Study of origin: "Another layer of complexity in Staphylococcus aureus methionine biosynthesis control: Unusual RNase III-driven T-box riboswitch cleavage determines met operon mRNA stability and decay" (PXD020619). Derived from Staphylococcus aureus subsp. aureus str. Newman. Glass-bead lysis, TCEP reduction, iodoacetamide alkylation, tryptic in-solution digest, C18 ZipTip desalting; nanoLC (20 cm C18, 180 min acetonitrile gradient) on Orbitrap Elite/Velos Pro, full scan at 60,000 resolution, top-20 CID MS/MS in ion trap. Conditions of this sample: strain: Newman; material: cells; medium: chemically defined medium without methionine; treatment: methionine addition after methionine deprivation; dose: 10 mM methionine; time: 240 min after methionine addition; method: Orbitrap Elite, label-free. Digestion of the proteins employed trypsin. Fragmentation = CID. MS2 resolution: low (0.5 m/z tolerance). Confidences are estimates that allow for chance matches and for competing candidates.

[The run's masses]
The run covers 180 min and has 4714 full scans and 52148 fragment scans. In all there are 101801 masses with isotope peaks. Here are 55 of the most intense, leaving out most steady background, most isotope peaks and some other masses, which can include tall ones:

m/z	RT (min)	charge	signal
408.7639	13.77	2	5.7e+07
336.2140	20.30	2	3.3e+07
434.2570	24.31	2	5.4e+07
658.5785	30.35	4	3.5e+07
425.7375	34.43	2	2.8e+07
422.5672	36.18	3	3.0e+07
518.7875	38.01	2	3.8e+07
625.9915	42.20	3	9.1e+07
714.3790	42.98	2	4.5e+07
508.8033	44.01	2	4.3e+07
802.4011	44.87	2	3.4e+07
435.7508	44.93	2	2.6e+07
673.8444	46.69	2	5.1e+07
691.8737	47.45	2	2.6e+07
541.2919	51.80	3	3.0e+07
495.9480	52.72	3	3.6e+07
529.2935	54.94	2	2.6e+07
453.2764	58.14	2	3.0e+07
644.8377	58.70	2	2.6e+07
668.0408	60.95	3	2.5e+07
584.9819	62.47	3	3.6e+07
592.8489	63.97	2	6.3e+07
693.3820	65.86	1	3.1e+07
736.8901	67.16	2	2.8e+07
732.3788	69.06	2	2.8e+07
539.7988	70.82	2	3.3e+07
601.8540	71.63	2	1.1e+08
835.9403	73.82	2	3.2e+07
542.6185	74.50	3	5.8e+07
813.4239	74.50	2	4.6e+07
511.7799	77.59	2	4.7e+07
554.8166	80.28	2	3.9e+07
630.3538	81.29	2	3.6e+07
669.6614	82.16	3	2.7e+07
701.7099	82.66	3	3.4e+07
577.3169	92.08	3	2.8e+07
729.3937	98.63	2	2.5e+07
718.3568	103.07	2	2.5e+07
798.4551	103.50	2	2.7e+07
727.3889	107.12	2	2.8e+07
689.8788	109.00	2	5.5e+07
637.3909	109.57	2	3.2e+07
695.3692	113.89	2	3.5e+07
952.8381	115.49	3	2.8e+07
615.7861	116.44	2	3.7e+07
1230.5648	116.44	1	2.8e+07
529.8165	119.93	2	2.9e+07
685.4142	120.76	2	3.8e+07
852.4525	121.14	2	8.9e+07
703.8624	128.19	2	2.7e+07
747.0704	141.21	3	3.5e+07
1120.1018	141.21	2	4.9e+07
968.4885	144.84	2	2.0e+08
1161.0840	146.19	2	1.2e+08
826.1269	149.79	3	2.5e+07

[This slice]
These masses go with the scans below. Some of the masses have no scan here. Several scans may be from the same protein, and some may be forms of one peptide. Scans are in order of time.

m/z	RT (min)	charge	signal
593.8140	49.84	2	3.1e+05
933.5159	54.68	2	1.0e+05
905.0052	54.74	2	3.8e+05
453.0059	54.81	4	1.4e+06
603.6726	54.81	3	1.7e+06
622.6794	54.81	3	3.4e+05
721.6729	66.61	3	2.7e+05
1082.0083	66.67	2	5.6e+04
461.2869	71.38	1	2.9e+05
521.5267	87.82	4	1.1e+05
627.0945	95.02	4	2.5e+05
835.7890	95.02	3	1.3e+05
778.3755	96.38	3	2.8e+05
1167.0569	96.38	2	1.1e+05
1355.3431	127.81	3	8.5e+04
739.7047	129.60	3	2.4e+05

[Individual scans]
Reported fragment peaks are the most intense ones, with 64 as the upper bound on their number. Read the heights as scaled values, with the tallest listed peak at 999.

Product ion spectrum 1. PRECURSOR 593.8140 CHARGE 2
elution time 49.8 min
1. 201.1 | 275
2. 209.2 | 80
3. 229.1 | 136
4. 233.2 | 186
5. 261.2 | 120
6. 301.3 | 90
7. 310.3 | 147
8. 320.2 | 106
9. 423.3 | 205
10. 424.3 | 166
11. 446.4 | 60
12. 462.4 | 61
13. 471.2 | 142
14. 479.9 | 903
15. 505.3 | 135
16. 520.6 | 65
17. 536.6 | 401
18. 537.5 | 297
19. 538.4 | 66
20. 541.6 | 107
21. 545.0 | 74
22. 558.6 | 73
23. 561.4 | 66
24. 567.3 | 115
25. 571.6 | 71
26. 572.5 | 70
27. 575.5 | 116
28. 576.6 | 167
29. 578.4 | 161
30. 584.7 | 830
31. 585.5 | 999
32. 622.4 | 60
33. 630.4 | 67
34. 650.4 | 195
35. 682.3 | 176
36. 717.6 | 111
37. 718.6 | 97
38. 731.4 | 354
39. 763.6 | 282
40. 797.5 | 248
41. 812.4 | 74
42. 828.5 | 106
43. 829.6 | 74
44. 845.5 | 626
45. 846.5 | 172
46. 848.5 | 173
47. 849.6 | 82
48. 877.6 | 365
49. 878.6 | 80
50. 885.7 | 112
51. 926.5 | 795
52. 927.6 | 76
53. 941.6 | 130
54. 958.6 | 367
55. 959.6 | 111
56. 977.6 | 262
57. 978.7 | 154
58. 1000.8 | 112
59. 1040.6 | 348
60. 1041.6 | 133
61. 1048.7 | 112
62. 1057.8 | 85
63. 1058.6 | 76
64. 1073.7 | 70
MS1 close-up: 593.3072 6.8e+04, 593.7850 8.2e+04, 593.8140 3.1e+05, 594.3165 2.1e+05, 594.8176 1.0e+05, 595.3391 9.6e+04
Identified fragments:
310.3,y2+
731.4,y5+
845.5,y6+
423.3,y6++
958.6,y7+
479.9,y7++
536.6,y8++
229.1,b2+
650.4,b5+
763.6,b6+
877.6,b7+
1040.6,b8+
828.5,y6-NH3+
941.6,y7-NH3+
201.1,a2+
622.4,a5+
584.7,precursor-H2O++
846.5,y6+ M+1
878.6,b7+ M+1
959.6,y7+ M+1
1041.6,b8+ M+1
Match: DIINH(cam)LNYK
Match confidence: high
Protein: Transcriptional regulator SarA (sarA, A6QES8)

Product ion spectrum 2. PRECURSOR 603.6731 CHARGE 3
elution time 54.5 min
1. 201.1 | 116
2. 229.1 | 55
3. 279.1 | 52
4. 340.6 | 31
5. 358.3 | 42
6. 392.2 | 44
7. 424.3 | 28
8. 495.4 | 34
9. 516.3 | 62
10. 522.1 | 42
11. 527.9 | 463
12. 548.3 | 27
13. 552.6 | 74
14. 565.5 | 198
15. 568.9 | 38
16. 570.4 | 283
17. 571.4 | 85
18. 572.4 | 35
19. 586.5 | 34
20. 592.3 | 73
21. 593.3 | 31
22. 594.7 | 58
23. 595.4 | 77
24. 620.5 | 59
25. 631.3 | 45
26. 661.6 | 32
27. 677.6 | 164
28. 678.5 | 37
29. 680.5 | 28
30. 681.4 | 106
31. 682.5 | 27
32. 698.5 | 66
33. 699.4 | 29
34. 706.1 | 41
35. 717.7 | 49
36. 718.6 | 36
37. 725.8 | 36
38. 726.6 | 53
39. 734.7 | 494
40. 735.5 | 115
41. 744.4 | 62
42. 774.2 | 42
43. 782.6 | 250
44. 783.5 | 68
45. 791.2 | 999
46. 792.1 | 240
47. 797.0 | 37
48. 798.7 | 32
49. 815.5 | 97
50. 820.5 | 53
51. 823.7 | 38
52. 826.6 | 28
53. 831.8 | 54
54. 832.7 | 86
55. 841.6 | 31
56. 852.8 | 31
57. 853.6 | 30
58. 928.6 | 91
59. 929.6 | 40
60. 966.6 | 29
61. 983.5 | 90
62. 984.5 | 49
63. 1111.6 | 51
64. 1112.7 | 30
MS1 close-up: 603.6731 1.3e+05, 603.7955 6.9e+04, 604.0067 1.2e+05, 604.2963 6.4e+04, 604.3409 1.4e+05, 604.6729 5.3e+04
Identified fragments:
570.4,y5+
698.5,y6+
826.6,y7+
495.4,y8++
677.6,y11++
734.7,y12++
791.2,y13++
527.9,y13+++
565.5,y14+++
820.5,b7+
983.5,b8+
1111.6,b9+
620.5,b10++
782.6,b13++
681.4,y6-NH3+
201.1,a2+
571.4,y5+ M+1
682.5,y6-NH3+ M+1
699.4,y6+ M+1
984.5,b8+ M+1
1112.7,b9+ M+1
Match: DIINHLNYKQPQVVK
Match confidence: very high
Protein: Transcriptional regulator SarA (sarA, A6QES8)

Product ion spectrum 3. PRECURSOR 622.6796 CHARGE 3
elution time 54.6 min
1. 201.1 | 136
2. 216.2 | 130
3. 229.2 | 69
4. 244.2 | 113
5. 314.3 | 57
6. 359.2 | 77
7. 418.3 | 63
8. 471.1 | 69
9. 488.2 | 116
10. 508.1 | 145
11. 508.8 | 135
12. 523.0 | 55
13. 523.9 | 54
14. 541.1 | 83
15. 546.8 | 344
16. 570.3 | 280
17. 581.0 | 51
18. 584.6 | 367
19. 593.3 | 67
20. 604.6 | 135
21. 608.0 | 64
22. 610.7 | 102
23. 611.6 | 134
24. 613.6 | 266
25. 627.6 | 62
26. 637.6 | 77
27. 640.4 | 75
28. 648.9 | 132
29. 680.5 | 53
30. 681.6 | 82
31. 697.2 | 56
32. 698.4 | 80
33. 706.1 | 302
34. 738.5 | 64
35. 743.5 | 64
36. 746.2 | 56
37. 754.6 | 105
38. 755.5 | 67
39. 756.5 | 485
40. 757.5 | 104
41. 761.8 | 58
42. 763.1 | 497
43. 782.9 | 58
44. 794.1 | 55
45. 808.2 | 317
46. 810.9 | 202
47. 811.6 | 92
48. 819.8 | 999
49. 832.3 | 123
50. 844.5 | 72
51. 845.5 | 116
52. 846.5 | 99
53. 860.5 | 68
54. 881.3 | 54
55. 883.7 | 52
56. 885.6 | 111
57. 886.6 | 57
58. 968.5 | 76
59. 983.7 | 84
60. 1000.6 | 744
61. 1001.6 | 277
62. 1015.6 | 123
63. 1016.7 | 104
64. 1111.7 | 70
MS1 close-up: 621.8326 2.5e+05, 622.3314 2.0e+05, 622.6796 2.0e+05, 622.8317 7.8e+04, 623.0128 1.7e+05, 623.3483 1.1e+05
Against scan 2, the neutral mass is about 57.02 Da heavier. Recurring here: scan 2's b8+, y5+ and y6+. Shifted by that mass, divided by the ion's charge: scan 2's b10++ to 648.9, b13++ to 810.9, y7+ to 883.7, y11++ to 706.1, y12++ to 763.1.
Identified fragments:
570.3,y5+
698.4,y6+
883.7,y7+
581.0,y9++
637.6,y10++
706.1,y11++
471.1,y11+++
763.1,y12++
819.8,y13++
546.8,y13+++
593.3,b5+
983.7,b8+
648.9,b10++
508.1,b12+++
810.9,b13++
860.5,b14++
680.5,y6-H2O+
201.1,a2+
314.3,a3+
584.6,y14+++ or b9++
Match: DIINHLNYK(cam)QPQVVK
Match confidence: moderate
Protein: Transcriptional regulator SarA (sarA, A6QES8), if the peptide is right

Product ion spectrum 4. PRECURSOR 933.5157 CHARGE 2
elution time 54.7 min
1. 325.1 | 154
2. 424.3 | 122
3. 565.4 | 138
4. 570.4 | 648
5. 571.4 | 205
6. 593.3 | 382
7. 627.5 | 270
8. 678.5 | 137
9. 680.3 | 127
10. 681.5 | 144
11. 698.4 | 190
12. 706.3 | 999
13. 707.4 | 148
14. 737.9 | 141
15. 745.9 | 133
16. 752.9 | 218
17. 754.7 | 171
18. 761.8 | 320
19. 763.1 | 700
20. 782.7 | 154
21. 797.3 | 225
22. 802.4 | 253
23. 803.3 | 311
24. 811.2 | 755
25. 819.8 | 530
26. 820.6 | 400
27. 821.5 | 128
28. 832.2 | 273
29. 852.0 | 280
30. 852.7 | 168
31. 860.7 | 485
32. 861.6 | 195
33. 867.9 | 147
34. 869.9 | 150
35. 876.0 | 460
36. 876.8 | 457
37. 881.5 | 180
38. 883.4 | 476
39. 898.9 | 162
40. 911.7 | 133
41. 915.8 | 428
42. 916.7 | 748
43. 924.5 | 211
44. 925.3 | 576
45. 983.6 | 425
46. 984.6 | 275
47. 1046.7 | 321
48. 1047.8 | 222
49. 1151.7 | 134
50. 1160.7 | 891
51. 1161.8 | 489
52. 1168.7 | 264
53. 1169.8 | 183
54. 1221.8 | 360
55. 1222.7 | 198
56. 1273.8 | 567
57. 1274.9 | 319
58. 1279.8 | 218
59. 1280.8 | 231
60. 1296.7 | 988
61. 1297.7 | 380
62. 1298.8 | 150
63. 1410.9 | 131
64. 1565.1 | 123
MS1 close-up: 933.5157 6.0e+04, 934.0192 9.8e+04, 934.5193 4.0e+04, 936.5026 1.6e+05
Compared with scan 2, the neutral mass is about 57.02 Da heavier. Recurring here: that scan's b8+, y5+ and y6+. Moved by the same mass, divided by the ion's charge: scan 2's b9+ to 1168.7, b13++ to 811.2, y7+ to 883.4, y12++ to 763.1, y13++ to 819.8.
Identified fragments:
570.4,y5+
698.4,y6+
883.4,y7+
1046.7,y8+
1160.7,y9+
1273.8,y10+
1410.9,y11+
763.1,y12++
819.8,y13++
876.0,y14++
593.3,b5+
983.6,b8+
1168.7,b9+
1296.7,b10+
811.2,b13++
860.7,b14++
681.5,y6-NH3+
565.4,a5+
678.5,a6+
706.3,y11++ or b6+
924.5,precursor-H2O++
571.4,y5+ M+1
984.6,b8+ M+1
1047.8,y8+ M+1
1161.8,y9+ M+1
1169.8,b9+ M+1
1274.9,y10+ M+1
1297.7,b10+ M+1
Match: DIINHLNYK(cam)QPQVVK
Match confidence: high
Protein: Transcriptional regulator SarA (sarA, A6QES8)

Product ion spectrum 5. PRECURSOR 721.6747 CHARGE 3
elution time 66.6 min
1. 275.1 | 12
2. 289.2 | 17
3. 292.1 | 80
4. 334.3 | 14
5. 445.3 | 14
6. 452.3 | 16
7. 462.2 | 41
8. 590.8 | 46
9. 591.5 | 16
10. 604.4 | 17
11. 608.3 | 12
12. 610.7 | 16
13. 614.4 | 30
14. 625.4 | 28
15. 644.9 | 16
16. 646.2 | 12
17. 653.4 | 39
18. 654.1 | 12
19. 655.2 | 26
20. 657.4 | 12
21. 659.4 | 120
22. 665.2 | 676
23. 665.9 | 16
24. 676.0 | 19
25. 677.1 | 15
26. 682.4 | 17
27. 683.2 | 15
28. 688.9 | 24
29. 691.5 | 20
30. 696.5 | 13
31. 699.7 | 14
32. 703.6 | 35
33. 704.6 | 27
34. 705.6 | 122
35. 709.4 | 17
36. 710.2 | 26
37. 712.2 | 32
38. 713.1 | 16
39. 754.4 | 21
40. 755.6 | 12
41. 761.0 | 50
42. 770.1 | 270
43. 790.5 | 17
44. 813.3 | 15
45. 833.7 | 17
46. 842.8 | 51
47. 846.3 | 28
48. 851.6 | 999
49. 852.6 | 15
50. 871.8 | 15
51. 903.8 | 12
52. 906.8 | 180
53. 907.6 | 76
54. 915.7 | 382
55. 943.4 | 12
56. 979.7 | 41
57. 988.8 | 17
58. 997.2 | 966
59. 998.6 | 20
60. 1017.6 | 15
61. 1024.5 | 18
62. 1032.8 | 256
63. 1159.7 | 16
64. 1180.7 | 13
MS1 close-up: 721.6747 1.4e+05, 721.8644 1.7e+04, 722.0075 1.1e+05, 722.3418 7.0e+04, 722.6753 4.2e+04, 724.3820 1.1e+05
Identified fragments:
653.4,y5+
590.8,y9++
655.2,y10++
705.6,y11++
770.1,y12++
851.6,y13++
915.7,y14++
997.2,y15++
665.2,y15+++
1032.8,y16++
688.9,y16+++
462.2,b4+
625.4,b5+
754.4,b6+
761.0,y12-H2O++
906.8,y14-H2O++
659.4,y15-H2O+++ or y15-NH3+++
755.6,b6+ M+1
Match: VAYQYETQYNLHDVYEK
Match confidence: very high
Protein: Glutamyl-tRNA(Gln) amidotransferase subunit A (gatA, A6QIC8)

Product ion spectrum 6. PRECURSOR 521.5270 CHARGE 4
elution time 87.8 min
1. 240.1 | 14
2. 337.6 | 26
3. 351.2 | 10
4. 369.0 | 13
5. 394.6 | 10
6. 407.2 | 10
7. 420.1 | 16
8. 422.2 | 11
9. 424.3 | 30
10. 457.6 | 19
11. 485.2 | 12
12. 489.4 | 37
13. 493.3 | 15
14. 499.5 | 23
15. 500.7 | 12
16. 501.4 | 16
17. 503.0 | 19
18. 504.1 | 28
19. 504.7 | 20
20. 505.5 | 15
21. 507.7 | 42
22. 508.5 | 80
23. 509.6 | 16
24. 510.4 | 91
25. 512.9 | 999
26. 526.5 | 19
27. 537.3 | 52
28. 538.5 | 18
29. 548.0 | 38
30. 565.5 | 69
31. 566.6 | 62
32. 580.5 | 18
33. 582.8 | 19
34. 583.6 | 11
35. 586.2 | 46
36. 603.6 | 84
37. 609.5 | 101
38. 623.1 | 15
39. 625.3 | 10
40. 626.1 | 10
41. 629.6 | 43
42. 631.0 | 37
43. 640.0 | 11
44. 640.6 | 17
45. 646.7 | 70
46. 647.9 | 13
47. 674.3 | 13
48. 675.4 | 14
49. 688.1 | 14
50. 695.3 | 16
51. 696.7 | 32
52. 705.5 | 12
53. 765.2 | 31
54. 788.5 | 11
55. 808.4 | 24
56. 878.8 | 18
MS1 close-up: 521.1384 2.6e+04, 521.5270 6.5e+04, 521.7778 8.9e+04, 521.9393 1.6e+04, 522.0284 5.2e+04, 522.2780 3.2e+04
Identified fragments:
424.3,y3+
537.3,y4+
507.7,y8++
565.5,y9++
629.6,y10++
609.5,y14+++
603.6,y14-H2O+++
808.4,b6-H2O+
510.4,b12-H2O+++
Match: EKEYYLKDIINHLNYK
Match confidence: very high
Protein: Transcriptional regulator SarA (sarA, A6QES8)

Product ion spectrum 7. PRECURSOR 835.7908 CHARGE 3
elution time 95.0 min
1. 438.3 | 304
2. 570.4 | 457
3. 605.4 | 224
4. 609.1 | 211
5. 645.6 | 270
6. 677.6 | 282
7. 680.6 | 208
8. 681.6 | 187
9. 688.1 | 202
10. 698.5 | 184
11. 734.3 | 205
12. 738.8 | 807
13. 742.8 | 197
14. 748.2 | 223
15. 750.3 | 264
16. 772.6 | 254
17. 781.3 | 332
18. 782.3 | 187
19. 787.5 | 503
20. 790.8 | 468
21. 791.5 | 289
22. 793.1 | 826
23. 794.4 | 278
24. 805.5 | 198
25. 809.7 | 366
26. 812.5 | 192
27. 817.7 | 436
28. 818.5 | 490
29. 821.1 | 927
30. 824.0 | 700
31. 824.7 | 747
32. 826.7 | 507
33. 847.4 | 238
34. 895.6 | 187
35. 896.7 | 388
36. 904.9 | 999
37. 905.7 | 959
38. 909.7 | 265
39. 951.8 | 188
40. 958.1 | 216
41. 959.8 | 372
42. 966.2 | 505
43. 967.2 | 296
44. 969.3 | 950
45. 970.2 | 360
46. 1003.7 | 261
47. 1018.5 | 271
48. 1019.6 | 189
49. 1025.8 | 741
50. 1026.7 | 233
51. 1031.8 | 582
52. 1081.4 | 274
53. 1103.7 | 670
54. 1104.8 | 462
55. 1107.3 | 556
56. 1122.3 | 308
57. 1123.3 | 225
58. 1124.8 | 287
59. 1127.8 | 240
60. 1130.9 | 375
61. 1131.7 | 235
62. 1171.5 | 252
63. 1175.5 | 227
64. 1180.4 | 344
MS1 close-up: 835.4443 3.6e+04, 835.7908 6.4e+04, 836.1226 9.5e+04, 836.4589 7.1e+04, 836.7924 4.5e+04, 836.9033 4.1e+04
Against scan 4, this peptide measures about 639.33 Da heavier. Shared peaks include scan 4's y5+ and y6+. Shifted by that mass, divided by the ion's charge: scan 4's b13++ to 1130.9 (b18++ here), b14++ to 1180.4 (b19++ here).
Identified fragments:
570.4,y5+
698.5,y6+
826.7,y7+
1103.7,y9+
609.1,y10++
677.6,y11++
790.8,y13++
847.4,y14++
969.3,y16++
1025.8,y17++
1107.3,y18++
738.8,y18+++
793.1,y19+++
812.5,b6+
645.6,b10++
1081.4,b17++
1130.9,b18++
1180.4,b19++
794.4,b6-H2O+
895.6,b14-H2O++
904.9,y15++ or b14++
1104.8,y9+ M+1
Match: EYYLKDIINHLNYKQPQVVK
Match confidence: very high
Protein: Transcriptional regulator SarA (sarA, A6QES8)

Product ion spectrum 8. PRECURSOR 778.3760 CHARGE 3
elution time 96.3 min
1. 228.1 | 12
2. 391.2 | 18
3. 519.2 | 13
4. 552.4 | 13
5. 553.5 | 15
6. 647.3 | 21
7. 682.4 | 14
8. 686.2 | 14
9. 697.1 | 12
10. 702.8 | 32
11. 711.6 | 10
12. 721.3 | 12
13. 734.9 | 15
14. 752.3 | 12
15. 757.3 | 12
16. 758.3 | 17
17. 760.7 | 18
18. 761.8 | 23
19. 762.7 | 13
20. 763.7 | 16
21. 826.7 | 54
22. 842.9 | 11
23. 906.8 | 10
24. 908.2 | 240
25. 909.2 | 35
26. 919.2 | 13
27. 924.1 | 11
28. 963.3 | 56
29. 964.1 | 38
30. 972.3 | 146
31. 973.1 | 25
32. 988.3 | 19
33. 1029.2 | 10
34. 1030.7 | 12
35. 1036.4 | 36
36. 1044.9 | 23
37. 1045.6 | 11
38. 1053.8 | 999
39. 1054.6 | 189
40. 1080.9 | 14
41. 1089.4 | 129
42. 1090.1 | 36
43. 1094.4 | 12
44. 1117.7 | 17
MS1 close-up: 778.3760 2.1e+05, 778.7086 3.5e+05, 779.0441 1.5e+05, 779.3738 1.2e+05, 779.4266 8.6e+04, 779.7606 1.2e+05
Identified fragments:
647.3,y10++
761.8,y12++
826.7,y13++
908.2,y14++
972.3,y15++
1053.8,y16++
1089.4,y17++
Match: (cam)-VAYQYETQYNLHDVYEKL
Match confidence: moderate
Protein: Glutamyl-tRNA(Gln) amidotransferase subunit A (gatA, A6QIC8), if the peptide is right

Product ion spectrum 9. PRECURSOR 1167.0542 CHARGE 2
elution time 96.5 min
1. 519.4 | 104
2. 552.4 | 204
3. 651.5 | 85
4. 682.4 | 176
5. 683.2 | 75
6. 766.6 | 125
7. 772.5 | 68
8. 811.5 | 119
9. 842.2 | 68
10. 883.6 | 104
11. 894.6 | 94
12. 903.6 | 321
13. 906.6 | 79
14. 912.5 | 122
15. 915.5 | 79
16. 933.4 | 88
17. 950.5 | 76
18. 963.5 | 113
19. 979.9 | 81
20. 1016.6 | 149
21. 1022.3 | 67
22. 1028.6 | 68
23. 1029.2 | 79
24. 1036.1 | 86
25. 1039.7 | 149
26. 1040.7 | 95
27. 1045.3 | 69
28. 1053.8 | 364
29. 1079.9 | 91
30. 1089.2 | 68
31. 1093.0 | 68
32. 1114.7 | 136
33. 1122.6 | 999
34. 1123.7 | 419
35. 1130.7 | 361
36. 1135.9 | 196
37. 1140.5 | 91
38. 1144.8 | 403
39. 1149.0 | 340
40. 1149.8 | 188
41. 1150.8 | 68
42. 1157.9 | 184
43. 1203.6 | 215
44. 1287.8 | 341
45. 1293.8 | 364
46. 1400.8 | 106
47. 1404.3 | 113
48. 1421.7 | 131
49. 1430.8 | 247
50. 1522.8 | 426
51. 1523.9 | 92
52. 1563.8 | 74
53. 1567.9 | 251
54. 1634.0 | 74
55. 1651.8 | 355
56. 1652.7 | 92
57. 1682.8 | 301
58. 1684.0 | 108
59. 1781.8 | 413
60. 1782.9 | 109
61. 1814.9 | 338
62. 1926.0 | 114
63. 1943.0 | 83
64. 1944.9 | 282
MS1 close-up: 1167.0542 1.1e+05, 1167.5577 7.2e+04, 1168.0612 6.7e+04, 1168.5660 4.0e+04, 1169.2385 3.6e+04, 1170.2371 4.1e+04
Identified fragments:
552.4,y4+
651.5,y5+
766.6,y6+
903.6,y7+
1016.6,y8+
1130.7,y9+
1293.8,y10+
1421.7,y11+
1522.8,y12+
1651.8,y13+
1814.9,y14+
1943.0,y15+
1053.8,y16++
1089.2,y17++
519.4,b4+
682.4,b5+
811.5,b6+
912.5,b7+
1203.6,b9+
1430.8,b11+
1567.9,b12+
1682.8,b13+
842.2,b13++
1781.8,b14+
1944.9,b15+
1634.0,y13-H2O+
1926.0,y15-NH3+
894.6,b7-H2O+
1028.6,b16-H2O++
683.2,b5+ M+1
1523.9,y12+ M+1
1652.7,y13+ M+1
1684.0,b13+ M+1
1782.9,b14+ M+1
Match: (cam)-VAYQYETQYNLHDVYEKL
Match confidence: high
Protein: Glutamyl-tRNA(Gln) amidotransferase subunit A (gatA, A6QIC8)

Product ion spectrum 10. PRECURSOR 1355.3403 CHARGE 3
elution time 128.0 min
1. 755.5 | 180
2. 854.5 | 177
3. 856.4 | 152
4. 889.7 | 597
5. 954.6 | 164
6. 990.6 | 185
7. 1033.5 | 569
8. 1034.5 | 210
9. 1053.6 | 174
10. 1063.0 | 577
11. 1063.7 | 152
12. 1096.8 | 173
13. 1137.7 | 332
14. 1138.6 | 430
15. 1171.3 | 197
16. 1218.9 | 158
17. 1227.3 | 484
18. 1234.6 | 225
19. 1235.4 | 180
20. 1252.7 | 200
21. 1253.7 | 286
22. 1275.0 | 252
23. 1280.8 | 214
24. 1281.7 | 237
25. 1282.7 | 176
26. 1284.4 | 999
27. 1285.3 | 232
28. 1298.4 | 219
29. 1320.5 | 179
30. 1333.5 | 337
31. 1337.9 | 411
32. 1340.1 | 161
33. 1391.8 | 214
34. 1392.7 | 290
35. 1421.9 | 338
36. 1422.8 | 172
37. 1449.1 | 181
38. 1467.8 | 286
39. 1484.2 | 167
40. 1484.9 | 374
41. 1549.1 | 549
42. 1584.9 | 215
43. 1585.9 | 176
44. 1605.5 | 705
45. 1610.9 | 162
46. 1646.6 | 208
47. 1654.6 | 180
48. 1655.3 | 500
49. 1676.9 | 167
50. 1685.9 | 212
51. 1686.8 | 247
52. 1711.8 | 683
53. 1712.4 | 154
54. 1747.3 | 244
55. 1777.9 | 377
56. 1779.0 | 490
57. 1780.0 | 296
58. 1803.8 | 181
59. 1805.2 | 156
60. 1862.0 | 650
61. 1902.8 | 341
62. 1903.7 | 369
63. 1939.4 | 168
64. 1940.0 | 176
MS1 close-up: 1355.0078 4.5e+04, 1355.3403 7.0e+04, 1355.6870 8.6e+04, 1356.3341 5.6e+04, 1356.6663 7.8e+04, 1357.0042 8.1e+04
Identified fragments:
889.7,y8+
990.6,y9+
1137.7,y10+
1252.7,y11+
1777.9,y16+
1063.0,y20++
1227.3,y23++
1320.5,y25++
1449.1,y28++
1484.2,y29++
1549.1,y30++
1605.5,y31++
1655.3,y32++
1711.8,y33++
1747.3,y34++
1803.8,y35++
755.5,b7+
854.5,b8+
1096.8,b10+
1280.8,b12+
1610.9,b16+
1940.0,b19+
1902.8,b37++
1284.4,y37+++ or y24++
1779.0,y16+ M+1
Match: NVKDNAIVLEAISGADVN(deam)DSTSAPVDDVDFTSEIGKDIK at M+1
Match confidence: high
Protein: Glutamyl-tRNA(Gln) amidotransferase subunit A (gatA, A6QIC8)

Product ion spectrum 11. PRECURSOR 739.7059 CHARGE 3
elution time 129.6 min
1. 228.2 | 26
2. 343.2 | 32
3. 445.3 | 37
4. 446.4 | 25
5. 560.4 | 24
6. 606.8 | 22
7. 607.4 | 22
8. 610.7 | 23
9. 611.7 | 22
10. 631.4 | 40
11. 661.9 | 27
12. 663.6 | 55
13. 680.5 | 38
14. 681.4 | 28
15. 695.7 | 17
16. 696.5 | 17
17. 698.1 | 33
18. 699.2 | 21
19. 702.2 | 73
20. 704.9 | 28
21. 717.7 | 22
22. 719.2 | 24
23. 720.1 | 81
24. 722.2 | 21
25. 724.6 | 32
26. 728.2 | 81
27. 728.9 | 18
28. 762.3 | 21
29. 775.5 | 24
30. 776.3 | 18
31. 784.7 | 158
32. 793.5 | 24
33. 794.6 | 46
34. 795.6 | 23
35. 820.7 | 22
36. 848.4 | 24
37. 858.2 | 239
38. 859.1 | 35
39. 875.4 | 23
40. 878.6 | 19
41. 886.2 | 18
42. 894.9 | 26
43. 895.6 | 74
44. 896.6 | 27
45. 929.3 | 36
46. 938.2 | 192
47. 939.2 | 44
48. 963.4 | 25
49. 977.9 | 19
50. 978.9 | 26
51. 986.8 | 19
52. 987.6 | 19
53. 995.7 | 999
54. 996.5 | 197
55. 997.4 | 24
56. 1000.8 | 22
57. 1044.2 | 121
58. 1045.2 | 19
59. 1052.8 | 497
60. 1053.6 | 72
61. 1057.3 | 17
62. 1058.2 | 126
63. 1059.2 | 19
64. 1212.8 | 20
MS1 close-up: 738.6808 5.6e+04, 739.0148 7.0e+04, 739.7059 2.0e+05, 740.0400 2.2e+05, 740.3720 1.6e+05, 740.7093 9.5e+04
Identified fragments:
445.3,y3+
560.4,y4+
631.4,y5+
895.6,y7+
1212.8,y10+
606.8,y10++
663.6,y11++
720.1,y12++
858.2,y14++
938.2,y15++
995.7,y16++
1052.8,y17++
228.2,b2+
343.2,b3+
661.9,b11++
1044.2,y17-NH3++
762.3,b6-NH3+
875.4,b7-NH3+
784.7,y13++ or b13-H2O++
896.6,y7+ M+1
Match: INDC(cam)FELLSMVTYADK(cam)LK
Match confidence: low
Competing matches: INDC(cam)FELLSMVTYAD(cam)KLK (very low); INDC(cam)FELLSMVTYADKLK(cam) (very low)
Protein: Transcriptional regulator SarA (sarA, A6QES8), if the peptide is right

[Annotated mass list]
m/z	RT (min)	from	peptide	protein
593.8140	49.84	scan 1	DIINH(cam)LNYK	sarA
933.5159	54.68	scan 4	DIINHLNYK(cam)QPQVVK	sarA
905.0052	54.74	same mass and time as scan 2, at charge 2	DIINHLNYKQPQVVK	sarA
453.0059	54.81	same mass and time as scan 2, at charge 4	DIINHLNYKQPQVVK	sarA
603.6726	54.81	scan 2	DIINHLNYKQPQVVK	sarA
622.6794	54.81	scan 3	DIINHLNYK(cam)QPQVVK (uncertain)	sarA, if the peptide is right
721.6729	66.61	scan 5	VAYQYETQYNLHDVYEK	gatA
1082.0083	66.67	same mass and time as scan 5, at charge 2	VAYQYETQYNLHDVYEK	gatA
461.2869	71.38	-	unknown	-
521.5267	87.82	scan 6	EKEYYLKDIINHLNYK	sarA
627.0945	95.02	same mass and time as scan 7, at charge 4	EYYLKDIINHLNYKQPQVVK	sarA
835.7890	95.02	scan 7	EYYLKDIINHLNYKQPQVVK	sarA
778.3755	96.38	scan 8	(cam)-VAYQYETQYNLHDVYEKL (uncertain)	gatA, if the peptide is right
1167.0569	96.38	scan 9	(cam)-VAYQYETQYNLHDVYEKL	gatA
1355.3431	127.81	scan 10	NVKDNAIVLEAISGADVN(deam)DSTSAPVDDVDFTSEIGKDIK at M+1	gatA
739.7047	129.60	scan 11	INDC(cam)FELLSMVTYADK(cam)LK (uncertain)	sarA, if the peptide is right

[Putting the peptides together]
- Scans 1, 2, 4, 6 and 7: 4 peptides of Transcriptional regulator SarA (sarA, A6QES8). These scans cover residues 48-69 of its 124 residues. Scans 3 and 11 may belong here too.
- Scans 5, 9 and 10: 3 peptides of Glutamyl-tRNA(Gln) amidotransferase subunit A (gatA, A6QIC8). These scans cover residues 219-257 and 468-485 of its 485 residues. Scan 8 may belong here too.